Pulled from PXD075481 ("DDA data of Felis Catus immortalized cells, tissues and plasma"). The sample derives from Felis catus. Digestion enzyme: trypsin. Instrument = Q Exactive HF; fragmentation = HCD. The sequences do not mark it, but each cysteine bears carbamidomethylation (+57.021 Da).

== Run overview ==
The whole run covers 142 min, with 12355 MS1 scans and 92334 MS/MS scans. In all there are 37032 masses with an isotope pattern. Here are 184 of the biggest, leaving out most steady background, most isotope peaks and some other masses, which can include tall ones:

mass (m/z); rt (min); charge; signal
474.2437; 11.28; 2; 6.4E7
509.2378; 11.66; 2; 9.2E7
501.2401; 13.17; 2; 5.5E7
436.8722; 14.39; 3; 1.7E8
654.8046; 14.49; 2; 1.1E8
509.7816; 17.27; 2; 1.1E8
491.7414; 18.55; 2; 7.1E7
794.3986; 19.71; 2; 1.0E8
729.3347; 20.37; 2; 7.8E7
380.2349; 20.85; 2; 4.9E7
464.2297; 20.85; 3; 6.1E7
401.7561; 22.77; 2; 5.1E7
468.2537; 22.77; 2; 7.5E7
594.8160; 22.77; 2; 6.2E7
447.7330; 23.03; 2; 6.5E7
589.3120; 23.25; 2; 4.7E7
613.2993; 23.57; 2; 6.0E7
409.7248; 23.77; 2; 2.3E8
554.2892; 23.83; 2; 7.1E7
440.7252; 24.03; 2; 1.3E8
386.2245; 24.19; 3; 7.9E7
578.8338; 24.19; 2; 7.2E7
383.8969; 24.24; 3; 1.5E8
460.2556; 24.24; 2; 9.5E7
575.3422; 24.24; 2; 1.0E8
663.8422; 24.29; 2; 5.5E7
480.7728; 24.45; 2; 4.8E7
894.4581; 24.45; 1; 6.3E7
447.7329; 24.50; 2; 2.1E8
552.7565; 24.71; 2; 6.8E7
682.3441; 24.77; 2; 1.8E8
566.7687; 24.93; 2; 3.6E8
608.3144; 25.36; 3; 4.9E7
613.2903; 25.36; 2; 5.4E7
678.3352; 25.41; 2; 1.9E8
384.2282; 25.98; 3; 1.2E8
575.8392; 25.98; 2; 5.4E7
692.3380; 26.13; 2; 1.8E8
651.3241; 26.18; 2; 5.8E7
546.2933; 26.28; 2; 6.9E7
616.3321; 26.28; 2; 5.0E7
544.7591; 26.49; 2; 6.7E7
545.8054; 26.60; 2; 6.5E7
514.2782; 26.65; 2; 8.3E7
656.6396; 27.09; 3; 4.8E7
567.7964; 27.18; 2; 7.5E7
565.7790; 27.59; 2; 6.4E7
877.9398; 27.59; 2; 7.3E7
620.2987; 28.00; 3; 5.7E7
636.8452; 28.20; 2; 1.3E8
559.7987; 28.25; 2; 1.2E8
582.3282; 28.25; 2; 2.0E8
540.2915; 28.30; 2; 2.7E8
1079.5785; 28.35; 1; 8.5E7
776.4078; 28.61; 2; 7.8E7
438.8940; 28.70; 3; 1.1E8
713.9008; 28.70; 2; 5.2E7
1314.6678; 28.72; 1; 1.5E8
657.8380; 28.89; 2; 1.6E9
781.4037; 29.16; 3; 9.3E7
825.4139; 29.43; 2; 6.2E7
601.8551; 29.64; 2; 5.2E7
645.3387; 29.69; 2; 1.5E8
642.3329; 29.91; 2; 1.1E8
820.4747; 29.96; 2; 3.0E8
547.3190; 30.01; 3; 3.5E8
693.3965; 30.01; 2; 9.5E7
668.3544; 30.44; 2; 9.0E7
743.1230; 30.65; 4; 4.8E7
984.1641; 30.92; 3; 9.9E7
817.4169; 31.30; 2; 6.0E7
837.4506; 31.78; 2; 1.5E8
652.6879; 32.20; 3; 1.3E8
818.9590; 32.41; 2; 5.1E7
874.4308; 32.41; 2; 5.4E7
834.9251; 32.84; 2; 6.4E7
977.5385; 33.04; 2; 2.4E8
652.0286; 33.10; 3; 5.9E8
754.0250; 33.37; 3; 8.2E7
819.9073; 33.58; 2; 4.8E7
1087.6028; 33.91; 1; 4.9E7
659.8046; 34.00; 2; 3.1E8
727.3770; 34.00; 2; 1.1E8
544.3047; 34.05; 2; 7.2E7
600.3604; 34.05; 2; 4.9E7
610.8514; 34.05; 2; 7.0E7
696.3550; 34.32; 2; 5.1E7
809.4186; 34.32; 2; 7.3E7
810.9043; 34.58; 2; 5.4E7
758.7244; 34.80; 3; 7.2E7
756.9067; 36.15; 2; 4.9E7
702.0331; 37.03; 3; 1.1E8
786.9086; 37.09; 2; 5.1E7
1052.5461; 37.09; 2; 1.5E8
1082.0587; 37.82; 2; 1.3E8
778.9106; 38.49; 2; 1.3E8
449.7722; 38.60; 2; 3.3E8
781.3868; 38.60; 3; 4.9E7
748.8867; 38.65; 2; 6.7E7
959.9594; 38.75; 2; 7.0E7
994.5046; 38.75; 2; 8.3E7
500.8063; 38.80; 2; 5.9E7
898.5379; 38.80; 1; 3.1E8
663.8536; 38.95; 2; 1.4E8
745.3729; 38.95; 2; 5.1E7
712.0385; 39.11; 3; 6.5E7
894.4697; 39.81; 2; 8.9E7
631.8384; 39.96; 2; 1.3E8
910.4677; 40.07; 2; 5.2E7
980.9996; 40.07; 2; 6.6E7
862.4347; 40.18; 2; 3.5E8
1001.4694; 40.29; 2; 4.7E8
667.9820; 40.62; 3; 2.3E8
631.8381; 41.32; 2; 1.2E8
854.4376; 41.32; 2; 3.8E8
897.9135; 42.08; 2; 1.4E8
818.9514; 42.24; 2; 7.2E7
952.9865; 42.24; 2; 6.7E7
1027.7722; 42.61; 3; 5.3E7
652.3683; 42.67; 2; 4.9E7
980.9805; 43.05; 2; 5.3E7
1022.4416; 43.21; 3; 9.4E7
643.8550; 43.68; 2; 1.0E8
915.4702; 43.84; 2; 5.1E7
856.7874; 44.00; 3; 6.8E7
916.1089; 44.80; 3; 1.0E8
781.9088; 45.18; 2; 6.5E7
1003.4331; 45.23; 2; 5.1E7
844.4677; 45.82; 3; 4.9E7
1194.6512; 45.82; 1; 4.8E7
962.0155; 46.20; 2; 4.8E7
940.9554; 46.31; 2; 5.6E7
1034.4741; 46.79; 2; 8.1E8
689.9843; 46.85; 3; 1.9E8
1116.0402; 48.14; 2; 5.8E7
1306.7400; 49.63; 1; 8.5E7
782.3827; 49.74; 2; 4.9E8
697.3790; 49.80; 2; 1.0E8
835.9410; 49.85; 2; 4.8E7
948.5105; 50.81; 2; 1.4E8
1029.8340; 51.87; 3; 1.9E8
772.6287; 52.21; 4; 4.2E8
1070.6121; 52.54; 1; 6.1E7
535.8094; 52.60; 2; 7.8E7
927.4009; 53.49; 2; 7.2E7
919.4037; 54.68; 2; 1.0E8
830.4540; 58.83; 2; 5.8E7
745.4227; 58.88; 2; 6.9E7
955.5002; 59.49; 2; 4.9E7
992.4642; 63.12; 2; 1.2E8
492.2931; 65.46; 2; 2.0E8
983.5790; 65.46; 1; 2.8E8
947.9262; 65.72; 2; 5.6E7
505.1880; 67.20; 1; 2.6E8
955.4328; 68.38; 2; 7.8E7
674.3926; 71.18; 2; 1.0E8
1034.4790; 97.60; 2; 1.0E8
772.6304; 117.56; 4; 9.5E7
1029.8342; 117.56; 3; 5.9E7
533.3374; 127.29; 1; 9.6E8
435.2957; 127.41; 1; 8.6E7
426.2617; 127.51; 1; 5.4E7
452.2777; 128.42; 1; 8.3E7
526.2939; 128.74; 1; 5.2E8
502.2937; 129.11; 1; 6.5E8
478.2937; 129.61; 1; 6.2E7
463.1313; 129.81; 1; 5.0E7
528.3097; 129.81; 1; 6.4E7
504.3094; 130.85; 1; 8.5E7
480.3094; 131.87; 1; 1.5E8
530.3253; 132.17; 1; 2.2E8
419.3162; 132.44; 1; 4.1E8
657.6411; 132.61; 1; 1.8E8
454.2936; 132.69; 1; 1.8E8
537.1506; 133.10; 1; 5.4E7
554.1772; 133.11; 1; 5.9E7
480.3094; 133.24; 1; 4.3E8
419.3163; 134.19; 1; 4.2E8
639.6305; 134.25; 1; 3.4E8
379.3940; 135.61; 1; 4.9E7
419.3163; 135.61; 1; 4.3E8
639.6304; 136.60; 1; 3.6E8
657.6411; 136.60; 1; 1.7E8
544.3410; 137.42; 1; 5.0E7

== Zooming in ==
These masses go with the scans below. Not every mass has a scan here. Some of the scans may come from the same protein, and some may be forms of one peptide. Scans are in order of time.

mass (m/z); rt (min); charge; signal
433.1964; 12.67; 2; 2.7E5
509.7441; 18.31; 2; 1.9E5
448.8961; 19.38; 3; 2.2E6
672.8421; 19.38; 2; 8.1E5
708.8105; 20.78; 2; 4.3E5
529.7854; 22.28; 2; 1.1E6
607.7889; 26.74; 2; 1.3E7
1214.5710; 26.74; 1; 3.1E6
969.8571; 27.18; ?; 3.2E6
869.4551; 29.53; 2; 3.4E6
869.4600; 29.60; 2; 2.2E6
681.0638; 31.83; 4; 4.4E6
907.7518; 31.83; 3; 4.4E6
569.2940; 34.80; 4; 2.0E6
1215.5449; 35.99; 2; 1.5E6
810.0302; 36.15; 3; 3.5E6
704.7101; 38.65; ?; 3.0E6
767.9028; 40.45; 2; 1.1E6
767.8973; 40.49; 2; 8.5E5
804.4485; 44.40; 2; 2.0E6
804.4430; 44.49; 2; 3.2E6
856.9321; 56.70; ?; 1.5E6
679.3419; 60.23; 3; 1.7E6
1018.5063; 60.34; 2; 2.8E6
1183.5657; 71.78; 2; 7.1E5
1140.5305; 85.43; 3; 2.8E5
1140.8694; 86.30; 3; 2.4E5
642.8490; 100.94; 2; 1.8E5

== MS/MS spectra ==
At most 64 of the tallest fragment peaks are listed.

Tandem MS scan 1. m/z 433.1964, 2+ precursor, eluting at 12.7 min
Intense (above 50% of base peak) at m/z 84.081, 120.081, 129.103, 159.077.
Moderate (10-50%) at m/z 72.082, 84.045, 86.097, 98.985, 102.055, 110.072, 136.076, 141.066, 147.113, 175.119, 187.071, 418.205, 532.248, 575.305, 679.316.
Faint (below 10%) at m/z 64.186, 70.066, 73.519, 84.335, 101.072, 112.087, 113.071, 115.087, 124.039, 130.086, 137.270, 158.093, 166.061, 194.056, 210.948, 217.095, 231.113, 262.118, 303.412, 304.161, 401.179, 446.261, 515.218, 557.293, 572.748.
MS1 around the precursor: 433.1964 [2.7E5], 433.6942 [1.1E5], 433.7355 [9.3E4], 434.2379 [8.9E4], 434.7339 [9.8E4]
Call: GEFNNER
Chance of being right: 99%
Close rivals: none found
Fragment ions: Imm-F at 120.081 | a(2) at 159.077 | y(4) at 532.248 | y(1) at 175.119 | y(5) at 679.316 | b(2) at 187.071 | Imm-E at 102.055 | y(3) at 418.205 | Imm-E-H2O at 84.045 | y(2) at 304.161 | Imm-R-NH3 at 112.087 | y(1)-NH3 at 158.093 | y(3)-NH3 at 401.179 | internal FN at 262.118 | y(4)-NH3 at 515.218

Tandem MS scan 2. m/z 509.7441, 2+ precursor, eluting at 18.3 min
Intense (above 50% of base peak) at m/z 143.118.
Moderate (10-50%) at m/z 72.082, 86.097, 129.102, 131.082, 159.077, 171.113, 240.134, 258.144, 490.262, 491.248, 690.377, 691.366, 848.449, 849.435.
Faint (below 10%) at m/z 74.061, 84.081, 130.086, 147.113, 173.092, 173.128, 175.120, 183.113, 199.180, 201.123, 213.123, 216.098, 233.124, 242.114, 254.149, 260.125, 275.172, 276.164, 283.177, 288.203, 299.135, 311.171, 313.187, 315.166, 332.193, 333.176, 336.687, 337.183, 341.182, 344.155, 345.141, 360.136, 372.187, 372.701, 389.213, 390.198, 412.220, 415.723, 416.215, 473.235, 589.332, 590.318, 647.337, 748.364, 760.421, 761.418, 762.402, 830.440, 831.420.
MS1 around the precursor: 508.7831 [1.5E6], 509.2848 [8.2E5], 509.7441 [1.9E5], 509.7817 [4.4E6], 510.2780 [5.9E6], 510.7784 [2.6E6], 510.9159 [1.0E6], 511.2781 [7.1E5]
Call: EENRTGANK
Chance of being right: 85%
Close rivals: none found
Fragment ions: y(1)-H2O at 129.102 | y(5) at 490.262 | y(4) at 389.213 | y(1) at 147.113 | Imm-K-NH3 at 84.081 | y(3) at 332.193 | y(1)-NH3 at 130.086 | y(5)-NH3 at 473.235 | b(6)++ at 344.155 | y(3)-NH3 at 315.166 | a(3) at 345.141 | y(4)-NH3 at 372.187 | Imm-T at 74.061

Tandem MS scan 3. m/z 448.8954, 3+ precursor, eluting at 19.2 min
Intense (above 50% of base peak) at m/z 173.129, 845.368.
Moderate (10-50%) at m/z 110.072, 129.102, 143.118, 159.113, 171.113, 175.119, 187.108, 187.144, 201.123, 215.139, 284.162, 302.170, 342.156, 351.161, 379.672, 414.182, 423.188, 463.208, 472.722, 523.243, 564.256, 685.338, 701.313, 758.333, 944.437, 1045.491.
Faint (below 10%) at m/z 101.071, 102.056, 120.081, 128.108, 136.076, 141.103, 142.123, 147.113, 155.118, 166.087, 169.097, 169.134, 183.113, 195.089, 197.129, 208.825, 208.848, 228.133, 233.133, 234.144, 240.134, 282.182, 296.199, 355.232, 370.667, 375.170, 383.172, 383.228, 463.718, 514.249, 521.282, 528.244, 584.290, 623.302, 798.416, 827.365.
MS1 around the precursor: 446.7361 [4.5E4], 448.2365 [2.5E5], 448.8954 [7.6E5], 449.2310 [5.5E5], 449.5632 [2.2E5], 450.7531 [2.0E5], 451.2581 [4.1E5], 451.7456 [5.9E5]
Call: VSLTVSGHTCQR
Chance of being right: 99%
Close rivals: none found
Fragment ions: internal SL-CO at 173.129 | y(7) at 845.368 | a(2) at 159.113 | y(7)++ at 423.188 | y(4) at 564.256 | internal SL at 201.123 | y(6) at 758.333 | b(2) at 187.108 | y(1) at 175.119 | y(8) at 944.437 | y(5)++ at 351.161 | Imm-H at 110.072 | y(9)++ at 523.243 | internal SLT at 302.170 | internal SLT-H2O at 284.162 | y(9) at 1045.491 | y(7)-H2O++ at 414.182 | y(8)++ at 472.722 | y(5) at 701.313 | y(5)-H2O++ at 342.156 | y(3) at 463.208 | y(6)++ at 379.672 | internal LT at 215.139 | internal LT-CO at 187.144 | internal LT-H2O at 197.129 | y(8)-H2O++ at 463.718 | internal SL-H2O at 183.113 | y(6)-H2O++ at 370.667 | b(4)-H2O at 383.228 | y(7)-H2O at 827.365 | b(2)-H2O at 169.097 | b(3)-H2O at 282.182 | Imm-Q at 101.071 | y(11)++ at 623.302 | internal GH at 195.089

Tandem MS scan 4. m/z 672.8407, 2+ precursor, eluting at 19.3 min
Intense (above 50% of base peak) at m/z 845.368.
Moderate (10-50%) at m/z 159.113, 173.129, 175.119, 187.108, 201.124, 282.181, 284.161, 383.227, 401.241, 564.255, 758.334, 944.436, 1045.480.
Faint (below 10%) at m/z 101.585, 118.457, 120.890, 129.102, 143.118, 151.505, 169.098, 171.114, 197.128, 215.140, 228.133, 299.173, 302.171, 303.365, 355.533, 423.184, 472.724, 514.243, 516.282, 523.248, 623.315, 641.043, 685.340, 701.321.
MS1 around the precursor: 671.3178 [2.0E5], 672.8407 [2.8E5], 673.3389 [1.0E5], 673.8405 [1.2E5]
Same neutral mass as scan 3, in a different charge state and at about the same time. Recurring here: scan 3's y(6), y(7), y(7)++, y(8), y(8)++, y(9), y(9)++ and y(11)++.
Call: VSLTVSGHTCQR
Chance of being right: 99%
Close rivals: none found
Fragment ions: y(7) at 845.368 | y(8) at 944.436 | y(6) at 758.334 | y(9) at 1045.480 | b(3)-H2O at 282.181 | internal SL-CO at 173.129 | b(4)-H2O at 383.227 | b(2) at 187.108 | internal SLT-H2O at 284.161 | y(4) at 564.255 | internal SL at 201.124 | y(1) at 175.119 | a(2) at 159.113 | b(4) at 401.241 | y(5) at 701.321 | internal LT at 215.140 | internal SLT at 302.171 | y(9)-H2O++ at 514.243 | y(8)++ at 472.724 | y(11)++ at 623.315 | y(7)++ at 423.184 | internal LT-H2O at 197.128 | y(9)++ at 523.248 | b(2)-H2O at 169.098

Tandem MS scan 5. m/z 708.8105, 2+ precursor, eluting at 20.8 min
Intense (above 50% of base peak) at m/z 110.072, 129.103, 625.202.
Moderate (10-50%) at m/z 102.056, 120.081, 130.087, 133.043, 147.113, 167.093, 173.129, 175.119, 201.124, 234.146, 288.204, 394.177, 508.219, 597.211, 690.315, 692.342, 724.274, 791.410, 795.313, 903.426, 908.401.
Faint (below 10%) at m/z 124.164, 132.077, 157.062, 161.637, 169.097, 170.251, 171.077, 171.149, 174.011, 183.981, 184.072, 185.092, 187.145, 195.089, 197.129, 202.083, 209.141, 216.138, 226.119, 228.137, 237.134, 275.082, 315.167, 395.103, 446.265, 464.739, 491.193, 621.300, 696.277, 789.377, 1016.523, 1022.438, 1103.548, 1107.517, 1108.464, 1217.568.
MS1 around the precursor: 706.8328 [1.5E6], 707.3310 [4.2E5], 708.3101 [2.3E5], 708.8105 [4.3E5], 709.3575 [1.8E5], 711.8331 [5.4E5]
Call: no confident match

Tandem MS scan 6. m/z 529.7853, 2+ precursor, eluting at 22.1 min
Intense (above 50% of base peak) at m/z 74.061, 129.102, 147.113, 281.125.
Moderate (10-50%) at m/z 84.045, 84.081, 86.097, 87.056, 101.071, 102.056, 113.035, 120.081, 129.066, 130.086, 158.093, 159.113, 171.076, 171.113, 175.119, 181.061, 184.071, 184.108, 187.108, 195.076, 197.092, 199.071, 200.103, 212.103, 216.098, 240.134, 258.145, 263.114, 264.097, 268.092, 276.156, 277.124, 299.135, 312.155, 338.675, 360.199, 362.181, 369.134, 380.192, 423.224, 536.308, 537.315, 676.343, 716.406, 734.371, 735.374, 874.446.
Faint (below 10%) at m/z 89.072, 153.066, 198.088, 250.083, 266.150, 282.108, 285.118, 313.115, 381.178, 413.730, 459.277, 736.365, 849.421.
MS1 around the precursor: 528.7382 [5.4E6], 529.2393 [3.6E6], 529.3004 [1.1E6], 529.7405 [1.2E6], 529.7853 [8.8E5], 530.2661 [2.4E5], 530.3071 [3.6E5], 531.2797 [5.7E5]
Call: (ac)-TAQGSLVANR
Chance of being right: 65%
Close rivals: HKADALFEK - 15%
Different peptides fit this precursor.
Fragment ions for the first candidate: Imm-T at 74.061 | Imm-L/I at 86.097 | Imm-Q-NH3 at 84.045 | y(7) at 716.406 | y(1)-NH3 at 158.093 | Imm-N at 87.056 | a(2) at 187.108 | y(1) at 175.119 | b(2)-H2O at 197.092 | y(3) at 360.199 | Imm-Q at 101.071 | y(8)-H2O++ at 413.730

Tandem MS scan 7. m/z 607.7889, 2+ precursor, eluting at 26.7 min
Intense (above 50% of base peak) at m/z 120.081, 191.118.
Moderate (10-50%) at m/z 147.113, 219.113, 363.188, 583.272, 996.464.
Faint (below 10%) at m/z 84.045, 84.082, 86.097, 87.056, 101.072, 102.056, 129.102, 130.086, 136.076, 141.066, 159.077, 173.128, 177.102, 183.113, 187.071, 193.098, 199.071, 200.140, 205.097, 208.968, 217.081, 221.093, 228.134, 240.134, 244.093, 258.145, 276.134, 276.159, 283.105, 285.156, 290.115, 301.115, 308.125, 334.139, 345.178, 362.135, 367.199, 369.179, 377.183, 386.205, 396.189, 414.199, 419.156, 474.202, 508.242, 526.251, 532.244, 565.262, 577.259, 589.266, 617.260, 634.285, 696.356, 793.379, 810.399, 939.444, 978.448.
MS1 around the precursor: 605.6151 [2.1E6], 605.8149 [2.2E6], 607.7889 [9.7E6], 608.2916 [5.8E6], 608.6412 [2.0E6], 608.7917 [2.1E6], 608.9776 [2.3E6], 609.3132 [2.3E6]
Call: AFGENIGYSEK
Chance of being right: 99%
Close rivals: none found
Fragment ions: Imm-F at 120.081 | a(2) at 191.118 | y(5) at 583.272 | y(9) at 996.464 | y(3) at 363.188 | b(2) at 219.113 | y(1) at 147.113 | internal GEN at 301.115 | y(1)-H2O at 129.102 | y(7) at 810.399 | y(4) at 526.251 | internal GE at 187.071 | y(6) at 696.356 | Imm-L/I at 86.097 | internal FG at 205.097 | y(1)-NH3 at 130.086 | y(2)-H2O at 258.145 | b(3) at 276.134 | Imm-Y at 136.076 | internal NI-CO at 200.140 | Imm-K-NH3 at 84.082 | internal NI at 228.134 | Imm-E at 102.056 | internal GE-CO at 159.077 | Imm-N at 87.056 | y(8) at 939.444 | internal EN at 244.093 | internal FGE at 334.139 | Imm-E-H2O at 84.045 | internal GY at 221.093 | y(2) at 276.159 | internal FG-CO at 177.102 | internal GYS at 308.125 | internal SE at 217.081 | internal GYS-H2O at 290.115 | y(7)-NH3 at 793.379 | internal NIG at 285.156 | internal GENI at 414.199 | y(5)-H2O at 565.262 | y(3)-H2O at 345.178 | internal GY-CO at 193.098 | y(9)-H2O at 978.448 | internal SE-H2O at 199.071 | internal GEN-H2O at 283.105 | y(4)-H2O at 508.242

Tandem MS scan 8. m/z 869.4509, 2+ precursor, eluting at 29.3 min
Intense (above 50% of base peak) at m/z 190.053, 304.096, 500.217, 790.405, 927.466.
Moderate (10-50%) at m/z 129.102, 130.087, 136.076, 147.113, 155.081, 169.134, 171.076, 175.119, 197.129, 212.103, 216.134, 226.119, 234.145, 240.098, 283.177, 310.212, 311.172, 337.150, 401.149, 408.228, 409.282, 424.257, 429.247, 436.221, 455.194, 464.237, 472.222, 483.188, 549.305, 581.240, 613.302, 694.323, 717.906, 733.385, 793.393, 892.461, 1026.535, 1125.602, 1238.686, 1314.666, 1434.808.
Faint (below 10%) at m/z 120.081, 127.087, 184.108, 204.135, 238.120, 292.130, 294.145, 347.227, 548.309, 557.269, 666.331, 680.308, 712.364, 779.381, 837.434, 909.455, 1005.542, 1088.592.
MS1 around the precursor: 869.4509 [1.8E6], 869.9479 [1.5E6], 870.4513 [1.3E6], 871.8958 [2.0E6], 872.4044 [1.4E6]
Call: (ac)-M(ox)NPVLVVHGGGASNISK
Chance of being right: 99%
Close rivals: none found
Fragment ions: b(1) at 190.053 | b(2) at 304.096 | b(4) at 500.217 | y(10) at 927.466 | y(9) at 790.405 | y(11) at 1026.535 | y(2) at 234.145 | y(1)-H2O at 129.102 | internal NPV at 311.172 | y(12) at 1125.602 | internal PV-CO at 169.134 | b(3) at 401.149 | internal PVL at 310.212 | y(13) at 1238.686 | b(5) at 613.302 | a(4) at 472.222 | y(1) at 147.113 | internal PV at 197.129 | b(4)-CH4SO at 436.221 | internal NP at 212.103 | y(8) at 733.385 | b(2)-CH4SO at 240.098 | internal PVLV at 409.282 | y(1)-NH3 at 130.087 | b(5)-CH4SO at 549.305 | y(10)++ at 464.237 | y(15) at 1434.808 | internal NPVL at 424.257 | y(15)++ at 717.906 | y(2)-H2O at 216.134 | b(3)-CH4SO at 337.150 | b(4)-NH3 at 483.188 | b(6) at 712.364 | y(3) at 347.227 | y(5) at 548.309 | internal NP-CO at 184.108 | y(10)-H2O at 909.455

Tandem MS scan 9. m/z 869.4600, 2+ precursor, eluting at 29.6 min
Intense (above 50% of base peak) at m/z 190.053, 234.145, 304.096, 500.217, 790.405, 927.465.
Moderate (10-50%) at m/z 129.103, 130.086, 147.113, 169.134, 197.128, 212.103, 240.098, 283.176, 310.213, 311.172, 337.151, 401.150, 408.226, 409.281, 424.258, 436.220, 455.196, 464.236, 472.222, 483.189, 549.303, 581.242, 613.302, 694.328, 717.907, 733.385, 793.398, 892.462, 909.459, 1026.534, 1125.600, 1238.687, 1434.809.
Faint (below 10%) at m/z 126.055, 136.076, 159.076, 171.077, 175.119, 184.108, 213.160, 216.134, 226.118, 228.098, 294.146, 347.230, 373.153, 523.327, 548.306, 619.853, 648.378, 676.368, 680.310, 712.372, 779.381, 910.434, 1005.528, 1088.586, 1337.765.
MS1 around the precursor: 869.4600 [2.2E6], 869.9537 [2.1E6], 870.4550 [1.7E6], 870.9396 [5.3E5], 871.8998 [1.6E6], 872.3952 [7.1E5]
Same precursor as scan 8 and at about the same time. Recurring here: scan 8's y(9), y(10), y(10)++, y(11), y(12), y(13), y(15) and y(15)++.
Call: (ac)-M(ox)NPVLVVHGGGASNISK
Chance of being right: 99%
Close rivals: none found
Fragment ions: b(1) at 190.053 | b(4) at 500.217 | b(2) at 304.096 | y(10) at 927.465 | y(9) at 790.405 | y(2) at 234.145 | y(11) at 1026.534 | internal NPV at 311.172 | y(12) at 1125.600 | internal PV-CO at 169.134 | y(1)-H2O at 129.103 | internal PVL at 310.213 | b(3) at 401.150 | y(13) at 1238.687 | a(4) at 472.222 | b(5) at 613.302 | b(4)-CH4SO at 436.220 | y(1) at 147.113 | internal PV at 197.128 | b(2)-CH4SO at 240.098 | internal PVLV at 409.281 | internal NP at 212.103 | b(5)-CH4SO at 549.303 | y(8) at 733.385 | internal NPVL at 424.258 | y(1)-NH3 at 130.086 | y(15)++ at 717.907 | y(15) at 1434.809 | b(4)-NH3 at 483.189 | b(3)-CH4SO at 337.151 | y(10)++ at 464.236 | y(10)-H2O at 909.459 | y(2)-H2O at 216.134 | y(5) at 548.306 | b(6) at 712.372 | internal NP-CO at 184.108 | y(3) at 347.230 | b(9) at 1005.528 | internal AS at 159.076 | a(3) at 373.153 | y(14) at 1337.765 | y(10)-NH3 at 910.434 | internal VL at 213.160 | y(7) at 676.368 | y(13)++ at 619.853

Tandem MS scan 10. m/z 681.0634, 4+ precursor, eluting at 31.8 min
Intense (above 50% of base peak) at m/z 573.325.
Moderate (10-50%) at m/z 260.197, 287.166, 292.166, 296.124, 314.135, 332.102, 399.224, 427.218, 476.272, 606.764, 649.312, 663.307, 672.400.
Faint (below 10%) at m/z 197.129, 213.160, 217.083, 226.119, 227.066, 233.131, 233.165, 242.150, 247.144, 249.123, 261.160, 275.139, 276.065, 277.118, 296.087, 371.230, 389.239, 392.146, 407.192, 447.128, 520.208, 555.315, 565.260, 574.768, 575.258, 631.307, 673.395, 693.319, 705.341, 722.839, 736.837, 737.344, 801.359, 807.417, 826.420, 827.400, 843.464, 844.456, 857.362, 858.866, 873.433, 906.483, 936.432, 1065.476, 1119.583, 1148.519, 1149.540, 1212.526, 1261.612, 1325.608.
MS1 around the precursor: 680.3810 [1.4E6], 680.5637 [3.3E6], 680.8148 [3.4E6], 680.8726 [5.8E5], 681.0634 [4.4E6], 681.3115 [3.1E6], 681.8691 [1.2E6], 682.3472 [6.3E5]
Call: YKDSAQKDEM(ox)IFEDCGNVPSEIK as its M+2 isotope
Chance of being right: 85%
Close rivals: YKDSAQKDEM(ox)IFEDCGN(deam)VPSEIK as its M+1 isotope - 10%
A deamidated peptide is hard to tell from a heavier isotope of the unmodified one.
Fragment ions for the first candidate: y(5) at 573.325 | internal PSE at 314.135 | internal PSE-H2O at 296.124 | y(2) at 260.197 | internal PSEI at 427.218 | y(4) at 476.272 | y(5)++ at 287.166 | b(10)++ at 606.764 | b(11)++ at 663.307 | b(2) at 292.166 | y(6) at 672.400 | internal CGN at 332.102 | internal FE at 277.118 | internal DC at 276.065 | y(3)-H2O at 371.230 | b(3) at 407.192 | internal FE-CO at 249.123 | y(8) at 843.464 | b(6) at 693.319 | y(5)-H2O at 555.315 | internal SE at 217.083 | b(12)++ isotope at 737.344 | b(10) at 1212.526 | b(5) at 565.260 | internal FED at 392.146 | y(3) at 389.239 | y(8)-NH3 at 826.420 | internal IF-CO at 233.165 | internal VP at 197.129 | internal DCGN at 447.128 | b(12)++ at 736.837 | b(11)-CH4SO at 1261.612 | internal IF at 261.160 | internal KDEM(ox) at 520.208 | b(8) at 936.432 | y(20)-NH3++ at 1148.519 | b(2)-NH3 at 275.139 | b(14)++ at 858.866 | b(11) at 1325.608 | b(9) at 1065.476 | b(13)++ at 801.359

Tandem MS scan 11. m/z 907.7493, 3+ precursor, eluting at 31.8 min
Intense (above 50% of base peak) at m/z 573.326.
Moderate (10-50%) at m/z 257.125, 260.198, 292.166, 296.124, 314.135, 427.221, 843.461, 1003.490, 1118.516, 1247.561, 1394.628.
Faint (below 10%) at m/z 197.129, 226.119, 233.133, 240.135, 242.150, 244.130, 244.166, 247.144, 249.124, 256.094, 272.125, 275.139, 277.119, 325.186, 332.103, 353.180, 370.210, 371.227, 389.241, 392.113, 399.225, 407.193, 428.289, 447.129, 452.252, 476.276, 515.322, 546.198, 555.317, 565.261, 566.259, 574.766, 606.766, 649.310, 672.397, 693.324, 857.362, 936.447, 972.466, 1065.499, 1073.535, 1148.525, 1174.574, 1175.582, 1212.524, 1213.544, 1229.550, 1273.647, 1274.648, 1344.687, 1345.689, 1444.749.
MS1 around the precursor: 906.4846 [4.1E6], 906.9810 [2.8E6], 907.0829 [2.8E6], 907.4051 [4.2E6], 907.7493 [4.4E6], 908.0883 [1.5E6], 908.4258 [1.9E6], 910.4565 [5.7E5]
Call: YKDSAQKDEM(ox)IFEDCGNVPSEIK as its M+2 isotope
Chance of being right: 99%
Close rivals: none found
Fragment ions: y(5) at 573.326 | internal PSE at 314.135 | y(2) at 260.198 | internal PSEI at 427.221 | b(2) at 292.166 | y(10) at 1118.516 | y(8) at 843.461 | y(11) at 1247.561 | y(9) at 1003.490 | internal PSE-H2O at 296.124 | y(12) at 1394.628 | y(6) at 672.397 | b(3) at 407.193 | b(10)++ at 606.766 | y(4) at 476.276 | internal CGN at 332.103 | b(6) at 693.324 | b(2)-NH3 at 275.139 | b(9) at 1065.499 | y(5)-H2O at 555.317 | internal VP at 197.129 | y(3)-H2O at 371.227 | b(10) at 1212.524 | internal FE at 277.119 | internal DCGN at 447.129 | internal DEM(ox) at 392.113 | y(11)-H2O at 1229.550 | internal FE-CO at 249.124 | y(3) at 389.241 | y(20)-NH3++ at 1148.525 | b(5) isotope at 566.259 | b(8) at 936.447 | b(5) at 565.261 | internal KD at 244.130

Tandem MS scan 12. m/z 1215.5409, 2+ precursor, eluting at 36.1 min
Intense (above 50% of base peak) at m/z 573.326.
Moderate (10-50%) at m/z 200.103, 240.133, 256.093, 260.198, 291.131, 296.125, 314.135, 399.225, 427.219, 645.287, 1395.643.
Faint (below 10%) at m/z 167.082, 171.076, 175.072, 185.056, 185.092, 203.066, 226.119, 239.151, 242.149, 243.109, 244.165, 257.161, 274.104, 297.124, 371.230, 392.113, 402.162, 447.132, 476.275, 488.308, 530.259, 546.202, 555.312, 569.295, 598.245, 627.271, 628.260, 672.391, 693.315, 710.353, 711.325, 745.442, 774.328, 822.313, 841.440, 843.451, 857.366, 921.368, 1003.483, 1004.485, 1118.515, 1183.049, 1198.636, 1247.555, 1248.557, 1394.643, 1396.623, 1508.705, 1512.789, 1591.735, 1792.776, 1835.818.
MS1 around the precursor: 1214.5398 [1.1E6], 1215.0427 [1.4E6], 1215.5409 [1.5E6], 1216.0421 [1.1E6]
Call: DSAQKDEM(ox)IFEDCGNVPSEIK as its M+2 isotope
Chance of being right: 99%
Close rivals: none found
Fragment ions: y(5) at 573.326 | internal PSE at 314.135 | b(3)-H2O at 256.093 | internal PSEI at 427.219 | y(2) at 260.198 | internal PSE-H2O at 296.125 | y(12) isotope at 1395.643 | b(6) at 645.287 | internal AQ at 200.103 | b(4) at 402.162 | b(2) at 203.066 | b(2)-H2O at 185.056 | y(10) at 1118.515 | internal PS at 185.092 | y(4) at 476.275 | y(12) at 1394.643 | y(9) isotope at 1004.485 | y(6) at 672.391 | y(5)-H2O at 555.312 | y(11) isotope at 1248.557 | b(7) at 774.328 | y(3)-H2O at 371.230 | y(11) at 1247.555 | internal PS-H2O at 167.082 | b(3) at 274.104 | internal DEM(ox) at 392.113 | b(6)-H2O at 627.271 | y(9) at 1003.483 | b(8)-CH4SO at 857.366 | a(2) at 175.072 | internal QK at 257.161 | b(8) at 921.368 | y(8) at 843.451 | b(6)-NH3 at 628.260 | internal DCGN at 447.132 | b(5) at 530.259

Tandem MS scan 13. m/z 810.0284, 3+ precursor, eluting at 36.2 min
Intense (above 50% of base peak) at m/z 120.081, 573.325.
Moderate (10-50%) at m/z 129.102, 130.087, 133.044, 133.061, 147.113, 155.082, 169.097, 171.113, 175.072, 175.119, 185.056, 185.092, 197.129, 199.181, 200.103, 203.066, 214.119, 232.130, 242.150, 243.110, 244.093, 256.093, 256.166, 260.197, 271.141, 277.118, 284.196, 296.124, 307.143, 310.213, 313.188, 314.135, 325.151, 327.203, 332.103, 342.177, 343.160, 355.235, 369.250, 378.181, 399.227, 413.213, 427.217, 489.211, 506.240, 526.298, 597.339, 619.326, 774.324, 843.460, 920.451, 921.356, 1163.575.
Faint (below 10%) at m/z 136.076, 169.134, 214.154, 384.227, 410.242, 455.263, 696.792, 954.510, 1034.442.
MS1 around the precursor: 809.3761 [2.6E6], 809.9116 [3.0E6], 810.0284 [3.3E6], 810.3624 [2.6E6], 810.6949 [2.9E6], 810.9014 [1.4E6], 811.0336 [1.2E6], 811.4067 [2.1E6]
Call: DSAQKDEM(ox)IFEDCGNVPSEIK
Chance of being right: 90%
Close rivals: none found
Fragment ions: y(5) at 573.325 | Imm-F at 120.081 | internal PSE at 314.135 | y(1)-H2O at 129.102 | y(1) at 147.113 | b(8) at 921.356 | internal GNV at 271.141 | b(3)-H2O at 256.093 | y(2) at 260.197 | internal PSE-H2O at 296.124 | internal PSEI at 427.217 | b(2)-H2O at 185.056 | a(2) at 175.072 | y(1)-NH3 at 130.087 | Imm-C(cam) at 133.044 | b(2) at 203.066 | b(7) at 774.324 | internal CGN at 332.103 | y(8) at 843.460 | b(9) at 1034.442

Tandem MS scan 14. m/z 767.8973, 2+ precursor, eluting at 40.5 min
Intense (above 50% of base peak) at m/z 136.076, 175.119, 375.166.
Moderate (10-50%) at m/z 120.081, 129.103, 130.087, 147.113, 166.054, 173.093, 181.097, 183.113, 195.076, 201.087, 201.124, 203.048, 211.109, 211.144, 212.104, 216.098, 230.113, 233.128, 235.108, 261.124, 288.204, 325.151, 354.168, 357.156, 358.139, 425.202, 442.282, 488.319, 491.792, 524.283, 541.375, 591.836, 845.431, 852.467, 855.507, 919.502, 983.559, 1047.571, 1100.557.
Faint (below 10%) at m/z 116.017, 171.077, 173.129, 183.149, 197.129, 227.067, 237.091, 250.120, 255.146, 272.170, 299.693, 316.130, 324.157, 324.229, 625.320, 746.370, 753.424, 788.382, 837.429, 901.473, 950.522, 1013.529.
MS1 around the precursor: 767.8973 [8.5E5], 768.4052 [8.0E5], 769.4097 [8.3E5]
Call: (pyro)-QVNYQGQM(ox)VSLIR
Chance of being right: 99%
Close rivals: none found
Fragment ions: Imm-Y at 136.076 | y(1) at 175.119 | y(9) at 1047.571 | b(3) at 325.151 | y(8)-CH4SO at 855.507 | a(2) at 183.113 | y(9)++ at 524.283 | y(8) at 919.502 | y(4) at 488.319 | b(2) at 211.109 | y(2) at 288.204 | y(9)-CH4SO at 983.559

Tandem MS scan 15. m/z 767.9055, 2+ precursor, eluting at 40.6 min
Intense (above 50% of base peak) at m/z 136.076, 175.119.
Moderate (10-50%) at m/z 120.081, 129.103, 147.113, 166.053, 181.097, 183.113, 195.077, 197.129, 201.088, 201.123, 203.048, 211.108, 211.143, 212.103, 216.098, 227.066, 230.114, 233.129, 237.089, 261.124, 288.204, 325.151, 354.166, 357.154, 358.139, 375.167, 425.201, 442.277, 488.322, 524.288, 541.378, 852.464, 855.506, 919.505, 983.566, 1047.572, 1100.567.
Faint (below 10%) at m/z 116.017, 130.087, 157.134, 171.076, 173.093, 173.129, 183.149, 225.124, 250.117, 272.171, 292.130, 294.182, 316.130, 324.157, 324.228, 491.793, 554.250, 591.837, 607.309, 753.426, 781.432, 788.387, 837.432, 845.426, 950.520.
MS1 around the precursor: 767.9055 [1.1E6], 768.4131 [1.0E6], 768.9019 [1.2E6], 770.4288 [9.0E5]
Call: NPYLPPETVTYLK
Chance of being right: 80%
Close rivals: (pyro)-QVNYQGQM(ox)VSLIR - 15%
Different peptides fit this precursor.
Fragment ions for the first candidate: Imm-Y at 136.076 | b(3) at 375.167 | y(9) at 1047.572 | b(3)-NH3 at 358.139 | b(2) at 212.103 | y(1) at 147.113 | internal PPET at 425.201 | y(1)-H2O at 129.103 | b(2)-NH3 at 195.077 | y(9)++ at 524.288 | b(3)-H2O at 357.154 | y(1)-NH3 at 130.087 | y(8) at 950.520 | internal PPE at 324.157

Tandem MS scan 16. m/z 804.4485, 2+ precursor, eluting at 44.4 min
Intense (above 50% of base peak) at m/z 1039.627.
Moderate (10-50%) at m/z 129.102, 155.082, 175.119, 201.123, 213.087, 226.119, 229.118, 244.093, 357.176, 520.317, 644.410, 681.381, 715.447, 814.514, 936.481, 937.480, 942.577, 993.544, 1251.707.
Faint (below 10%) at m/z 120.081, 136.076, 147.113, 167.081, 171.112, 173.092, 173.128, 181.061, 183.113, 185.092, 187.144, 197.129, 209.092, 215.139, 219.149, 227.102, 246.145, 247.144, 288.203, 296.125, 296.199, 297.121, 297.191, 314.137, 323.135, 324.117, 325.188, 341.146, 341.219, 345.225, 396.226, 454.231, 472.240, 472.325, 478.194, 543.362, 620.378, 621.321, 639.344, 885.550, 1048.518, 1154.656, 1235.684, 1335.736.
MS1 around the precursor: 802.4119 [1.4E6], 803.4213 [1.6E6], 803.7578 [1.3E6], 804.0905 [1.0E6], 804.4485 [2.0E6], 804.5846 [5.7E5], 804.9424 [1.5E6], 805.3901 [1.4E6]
Call: LDQPDPGAVATAAILR
Chance of being right: 99%
Close rivals: none found
Fragment ions: y(11) at 1039.627 | y(7) at 715.447 | y(13) at 1251.707 | y(8) at 814.514 | y(1) at 175.119 | b(2) at 229.118 | internal QP at 226.119 | y(11)++ at 520.317 | a(2) at 201.123 | internal PD at 213.087 | b(3) at 357.176 | y(6) at 644.410 | internal DQ at 244.093 | y(10) at 942.577 | internal PG at 155.082 | y(14)-H2O++ at 681.381 | internal PD-CO at 185.092 | internal PGAV at 325.188 | y(12) at 1154.656 | y(9) at 885.550 | internal DQP at 341.146 | y(5) at 543.362 | internal PGAVA at 396.226 | b(4) at 454.231 | internal AT at 173.092 | y(4) at 472.325 | y(2) at 288.203 | internal AV at 171.112

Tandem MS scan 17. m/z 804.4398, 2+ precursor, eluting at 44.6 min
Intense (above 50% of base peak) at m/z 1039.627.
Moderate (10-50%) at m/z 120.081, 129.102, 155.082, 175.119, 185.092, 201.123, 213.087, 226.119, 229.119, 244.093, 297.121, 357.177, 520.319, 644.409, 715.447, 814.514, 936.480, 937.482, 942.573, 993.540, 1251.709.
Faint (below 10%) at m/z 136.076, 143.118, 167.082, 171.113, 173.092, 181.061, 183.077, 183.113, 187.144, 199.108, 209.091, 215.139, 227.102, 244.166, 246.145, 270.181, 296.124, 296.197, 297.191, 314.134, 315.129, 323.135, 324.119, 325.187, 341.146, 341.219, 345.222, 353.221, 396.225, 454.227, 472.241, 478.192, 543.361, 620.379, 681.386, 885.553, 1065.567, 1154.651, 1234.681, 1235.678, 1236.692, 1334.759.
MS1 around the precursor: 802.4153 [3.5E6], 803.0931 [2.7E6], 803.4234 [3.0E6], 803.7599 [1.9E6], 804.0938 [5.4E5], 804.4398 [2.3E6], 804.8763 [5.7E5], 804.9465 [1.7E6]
Same precursor as scan 16 and at about the same time. Recurring here: that scan's y(7), y(8), y(9), y(10), y(11), y(11)++, y(12) and y(13).
Call: LDQPDPGAVATAAILR
Chance of being right: 99%
Close rivals: none found
Fragment ions: y(11) at 1039.627 | y(7) at 715.447 | y(13) at 1251.709 | y(1) at 175.119 | b(2) at 229.119 | y(8) at 814.514 | a(2) at 201.123 | internal QP at 226.119 | y(11)++ at 520.319 | y(6) at 644.409 | internal PD at 213.087 | internal PG at 155.082 | y(10) at 942.573 | internal DQ at 244.093 | internal PD-CO at 185.092 | b(3) at 357.177 | y(14)-H2O++ at 681.386 | internal PGAV at 325.187 | y(13)-NH3 2nd isotope at 1236.692 | y(9) at 885.553 | y(13)-NH3 isotope at 1235.678 | y(12) at 1154.651 | y(5) at 543.361 | internal DQP at 341.146 | internal AV at 171.113 | b(4) at 454.227 | internal AT at 173.092 | internal AV-CO at 143.118 | y(13)-NH3 at 1234.681 | internal PGAVA at 396.225

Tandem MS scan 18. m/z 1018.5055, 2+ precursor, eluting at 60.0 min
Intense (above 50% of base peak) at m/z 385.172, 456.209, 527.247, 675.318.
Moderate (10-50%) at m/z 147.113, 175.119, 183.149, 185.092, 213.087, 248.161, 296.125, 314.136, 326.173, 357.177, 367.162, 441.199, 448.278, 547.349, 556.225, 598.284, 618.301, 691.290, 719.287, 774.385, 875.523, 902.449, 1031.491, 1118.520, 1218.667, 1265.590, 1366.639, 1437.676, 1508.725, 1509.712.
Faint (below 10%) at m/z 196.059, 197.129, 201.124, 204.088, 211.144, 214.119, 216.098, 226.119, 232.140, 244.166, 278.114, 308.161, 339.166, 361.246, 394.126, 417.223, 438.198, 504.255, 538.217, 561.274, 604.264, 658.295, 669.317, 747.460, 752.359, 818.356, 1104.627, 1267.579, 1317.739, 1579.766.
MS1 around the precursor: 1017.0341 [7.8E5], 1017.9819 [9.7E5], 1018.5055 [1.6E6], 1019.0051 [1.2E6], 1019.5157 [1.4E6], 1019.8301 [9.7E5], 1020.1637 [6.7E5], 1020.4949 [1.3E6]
Call: DPLDDYVNTQGASLVSLTK
Chance of being right: 99%
Close rivals: none found
Fragment ions: b(3) at 326.173 | b(4) at 441.199 | y(4) at 448.278 | b(2) at 213.087 | b(5) at 556.225 | b(6) at 719.287 | y(12) at 1218.667 | a(2) at 185.092 | y(2) at 248.161 | y(9) at 875.523 | y(1) at 147.113 | y(5) at 547.349 | a(6) at 691.290 | y(13) at 1317.739 | b(7) at 818.356 | y(11) at 1104.627 | y(7) at 747.460 | internal GAS at 216.098 | b(3)-H2O at 308.161 | internal DDY at 394.126 | b(5)-H2O at 538.217 | y(3) at 361.246 | internal PLDDY at 604.264

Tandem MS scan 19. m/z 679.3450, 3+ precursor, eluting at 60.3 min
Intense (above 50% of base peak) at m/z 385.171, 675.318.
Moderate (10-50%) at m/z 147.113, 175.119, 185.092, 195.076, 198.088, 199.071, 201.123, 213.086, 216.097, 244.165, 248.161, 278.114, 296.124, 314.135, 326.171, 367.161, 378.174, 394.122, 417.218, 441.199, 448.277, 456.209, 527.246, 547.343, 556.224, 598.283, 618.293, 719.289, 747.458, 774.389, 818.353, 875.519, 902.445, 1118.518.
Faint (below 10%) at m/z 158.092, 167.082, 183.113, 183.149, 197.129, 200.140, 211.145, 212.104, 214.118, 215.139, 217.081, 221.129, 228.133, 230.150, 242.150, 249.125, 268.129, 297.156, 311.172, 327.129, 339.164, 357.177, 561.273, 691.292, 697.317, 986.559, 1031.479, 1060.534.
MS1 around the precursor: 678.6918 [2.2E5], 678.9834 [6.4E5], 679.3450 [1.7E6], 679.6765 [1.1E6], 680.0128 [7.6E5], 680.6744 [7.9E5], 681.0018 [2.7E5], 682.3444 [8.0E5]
Same neutral mass as scan 18, in a different charge state and at about the same time. Shared peaks include that scan's b(6), b(7), y(1), y(2), y(4), y(5), y(7) and y(9).
Call: DPLDDYVNTQGASLVSLTK
Chance of being right: 99%
Close rivals: none found
Fragment ions: y(9) at 875.519 | b(6) at 719.289 | y(4) at 448.277 | a(2) at 185.092 | b(4) at 441.199 | y(2) at 248.161 | b(2) at 213.086 | internal GAS at 216.097 | b(3) at 326.171 | b(5) at 556.224 | b(7) at 818.353 | internal GAS-H2O at 198.088 | y(1) at 147.113 | y(5) at 547.343 | internal DDY at 394.122 | y(7) at 747.458 | b(2)-H2O at 195.076 | y(2)-H2O at 230.150 | y(10)-NH3 at 986.559 | a(6) at 691.292

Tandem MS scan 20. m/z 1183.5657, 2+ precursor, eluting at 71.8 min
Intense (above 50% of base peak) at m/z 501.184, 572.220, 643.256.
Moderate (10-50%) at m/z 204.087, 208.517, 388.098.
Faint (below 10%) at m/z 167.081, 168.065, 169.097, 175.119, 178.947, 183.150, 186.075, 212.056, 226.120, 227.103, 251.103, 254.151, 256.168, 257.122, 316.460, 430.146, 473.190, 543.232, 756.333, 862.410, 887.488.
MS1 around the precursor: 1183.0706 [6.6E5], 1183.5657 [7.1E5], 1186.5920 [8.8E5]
Call: unknown

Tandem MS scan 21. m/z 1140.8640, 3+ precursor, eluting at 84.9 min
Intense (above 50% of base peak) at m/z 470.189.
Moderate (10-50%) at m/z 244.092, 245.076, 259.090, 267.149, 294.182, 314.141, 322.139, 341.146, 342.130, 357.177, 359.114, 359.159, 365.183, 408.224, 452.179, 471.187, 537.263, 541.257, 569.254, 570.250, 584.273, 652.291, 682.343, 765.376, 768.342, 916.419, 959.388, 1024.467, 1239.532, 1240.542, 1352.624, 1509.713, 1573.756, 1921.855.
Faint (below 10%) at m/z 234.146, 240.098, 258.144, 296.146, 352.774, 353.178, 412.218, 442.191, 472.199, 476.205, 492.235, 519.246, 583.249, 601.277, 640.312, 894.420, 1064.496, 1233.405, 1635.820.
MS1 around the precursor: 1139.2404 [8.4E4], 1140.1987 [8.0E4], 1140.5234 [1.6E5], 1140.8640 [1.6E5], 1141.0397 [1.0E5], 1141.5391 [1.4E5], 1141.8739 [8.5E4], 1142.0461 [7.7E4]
Call: AGTEELDDQIQANLPDEQ(deam)VLSEEEIDENFK as its M+1 isotope
Chance of being right: 40%
Close rivals: AGTEELDDQIQANLPDEQVLSEEEIDENFK as its M+2 isotope - 35%; AGTEELDDQIQAN(deam)LPDEQVLSEEEIDENFK as its M+1 isotope - 10%
A deamidated peptide is hard to tell from a heavier isotope of the unmodified one.
Fragment ions for the first candidate: b(5)-H2O at 470.189 | internal PDE at 342.130 | y(11) at 1352.624 | y(10) isotope at 1240.542 | y(5) at 652.291 | y(10) at 1239.532 | y(3) at 408.224 | b(4) at 359.159 | b(4)-H2O at 341.146 | internal DQ at 244.092 | y(4) at 537.263 | y(16) at 1921.855 | internal EE at 259.090 | b(9) at 959.388 | y(6) at 765.376 | y(2) at 294.182 | internal DE at 245.076 | internal DQI at 357.177 | internal LDDQ at 472.199 | y(7) at 894.420 | b(6) at 601.277

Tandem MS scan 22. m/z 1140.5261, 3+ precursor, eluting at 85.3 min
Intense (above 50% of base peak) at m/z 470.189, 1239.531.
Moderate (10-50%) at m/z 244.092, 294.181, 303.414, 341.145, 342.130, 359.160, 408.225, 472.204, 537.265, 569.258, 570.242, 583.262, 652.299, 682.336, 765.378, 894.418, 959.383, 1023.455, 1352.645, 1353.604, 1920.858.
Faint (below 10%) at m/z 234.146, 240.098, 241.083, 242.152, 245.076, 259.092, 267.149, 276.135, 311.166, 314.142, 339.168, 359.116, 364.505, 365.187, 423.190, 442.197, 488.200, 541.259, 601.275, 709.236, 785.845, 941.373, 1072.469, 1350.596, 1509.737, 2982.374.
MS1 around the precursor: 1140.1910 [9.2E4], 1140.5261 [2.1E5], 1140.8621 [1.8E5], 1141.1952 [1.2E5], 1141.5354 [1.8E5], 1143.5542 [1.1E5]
Call: AGTEELDDQIQANLPDEQVLSEEEIDENFK as its M+1 isotope
Chance of being right: 65%
Close rivals: AGTEELDDQIQAN(deam)LPDEQVLSEEEIDENFK - 25%; AGTEELDDQIQ(deam)ANLPDEQVLSEEEIDENFK - 5%
A deamidated peptide is hard to tell from a heavier isotope of the unmodified one.
Fragment ions for the first candidate: b(5)-H2O at 470.189 | y(10) at 1239.531 | y(5) at 652.299 | y(11) at 1352.645 | internal PDEQV at 569.258 | internal PDE at 342.130 | y(3) at 408.225 | y(4) at 537.265 | y(16) at 1920.858 | y(6) at 765.378 | internal PDEQVL at 682.336 | b(4)-H2O at 341.145 | b(9) at 959.383 | y(2) at 294.181 | internal DQ at 244.092 | y(7) at 894.418 | b(6)-H2O at 583.262 | internal LDDQ at 472.204 | y(8) at 1023.455 | b(4) at 359.160 | b(6) at 601.275 | b(10) at 1072.469 | b(5) at 488.200 | internal EE at 259.092 | internal DDQ at 359.116 | internal DE at 245.076 | b(9)-H2O at 941.373 | internal EE-H2O at 241.083 | internal QI at 242.152

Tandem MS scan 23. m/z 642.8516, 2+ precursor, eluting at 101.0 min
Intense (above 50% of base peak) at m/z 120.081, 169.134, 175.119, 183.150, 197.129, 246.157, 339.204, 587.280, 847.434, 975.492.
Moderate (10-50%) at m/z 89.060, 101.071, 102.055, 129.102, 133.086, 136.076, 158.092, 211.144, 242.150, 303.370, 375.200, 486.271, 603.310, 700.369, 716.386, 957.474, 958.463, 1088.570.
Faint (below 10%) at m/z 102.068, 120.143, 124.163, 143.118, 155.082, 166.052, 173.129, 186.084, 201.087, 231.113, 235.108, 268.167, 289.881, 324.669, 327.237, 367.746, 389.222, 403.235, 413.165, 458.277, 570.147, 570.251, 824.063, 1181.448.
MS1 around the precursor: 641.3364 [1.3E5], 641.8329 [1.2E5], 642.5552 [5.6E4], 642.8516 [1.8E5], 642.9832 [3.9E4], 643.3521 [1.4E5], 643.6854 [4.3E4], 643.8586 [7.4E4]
Call: VPLQFLPDEAR
Chance of being right: 99%
Close rivals: none found
Fragment ions: y(5) at 587.280 | y(7) at 847.434 | y(1) at 175.119 | y(8) at 975.492 | b(2) at 197.129 | internal PL-CO at 183.150 | internal PLQ at 339.204 | Imm-F at 120.081 | y(2) at 246.157 | a(2) at 169.134 | y(6) at 700.369 | y(9) at 1088.570 | y(3) at 375.200 | Imm-Q at 101.071 | y(8)-NH3 at 958.463 | internal PL at 211.144 | internal PLQF at 486.271 | internal LQ at 242.150 | Imm-E at 102.055 | y(8)-H2O at 957.474 | y(1)-NH3 at 158.092 | internal EA at 201.087 | internal LQF at 389.222 | y(5)-NH3 at 570.251 | internal PDEA at 413.165

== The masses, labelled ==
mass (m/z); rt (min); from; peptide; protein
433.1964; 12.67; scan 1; GEFNNER; ATP1B1
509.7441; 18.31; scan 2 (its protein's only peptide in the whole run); EENRTGANK; RSPH4A (rests on one peptide)
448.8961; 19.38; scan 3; VSLTVSGHTCQR; PLG
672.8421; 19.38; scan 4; VSLTVSGHTCQR; PLG
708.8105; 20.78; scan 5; not assigned; -
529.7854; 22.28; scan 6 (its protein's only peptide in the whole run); (ac)-TAQGSLVANR (uncertain); EMC4, if the peptide is right (rests on one peptide)
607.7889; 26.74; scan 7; AFGENIGYSEK; ATP1B1
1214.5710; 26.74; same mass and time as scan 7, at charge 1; AFGENIGYSEK; ATP1B1
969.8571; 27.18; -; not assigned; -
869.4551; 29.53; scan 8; (ac)-M(ox)NPVLVVHGGGASNISK; ASRGL1
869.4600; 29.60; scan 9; (ac)-M(ox)NPVLVVHGGGASNISK; ASRGL1
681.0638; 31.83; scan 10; YKDSAQKDEM(ox)IFEDCGNVPSEIK as its M+2 isotope; ATP1B1
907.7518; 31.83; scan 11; YKDSAQKDEM(ox)IFEDCGNVPSEIK as its M+2 isotope; ATP1B1
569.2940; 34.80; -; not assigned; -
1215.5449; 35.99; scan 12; DSAQKDEM(ox)IFEDCGNVPSEIK as its M+2 isotope; ATP1B1
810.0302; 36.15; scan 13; DSAQKDEM(ox)IFEDCGNVPSEIK; ATP1B1
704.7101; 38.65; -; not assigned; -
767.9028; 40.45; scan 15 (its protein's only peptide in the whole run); NPYLPPETVTYLK (uncertain); CREG1, if the peptide is right (rests on one peptide)
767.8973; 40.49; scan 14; (pyro)-QVNYQGQM(ox)VSLIR; IARS1
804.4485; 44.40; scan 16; LDQPDPGAVATAAILR; TKFC
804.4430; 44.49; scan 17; LDQPDPGAVATAAILR; TKFC
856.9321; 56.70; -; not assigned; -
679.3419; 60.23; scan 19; DPLDDYVNTQGASLVSLTK; PLG
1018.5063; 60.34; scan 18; DPLDDYVNTQGASLVSLTK; PLG
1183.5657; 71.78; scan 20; not assigned; -
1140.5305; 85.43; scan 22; AGTEELDDQIQANLPDEQVLSEEEIDENFK as its M+1 isotope (uncertain); IARS1
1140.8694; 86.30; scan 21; AGTEELDDQIQANLPDEQ(deam)VLSEEEIDENFK as its M+1 isotope (uncertain); IARS1
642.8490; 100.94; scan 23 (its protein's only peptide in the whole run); VPLQFLPDEAR; NADH dehydrogenase [ubiquinone] 1 subunit C2 (A0ABI8AGC1) (rests on one peptide)

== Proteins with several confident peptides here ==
- Scans 1, 7, 10, 11, 12 and 13: 4 peptides of Sodium/potassium-transporting ATPase subunit beta (ATP1B1, A0ABI7W9M3). These scans cover residues 112-134, 137-143 and 278-288 of its 303 residues.
- Scans 3, 4, 18 and 19: 2 peptides of Plasminogen (PLG, A0ABI7ZLQ3). These scans cover residues 20-38 and 287-298 of its 812 residues.
- Scans 14, 21 and 22: 2 peptides of Calpain-1 catalytic subunit (IARS1, A0ABI7ZY33). These scans cover residues 367-379 and 607-636 of its 802 residues.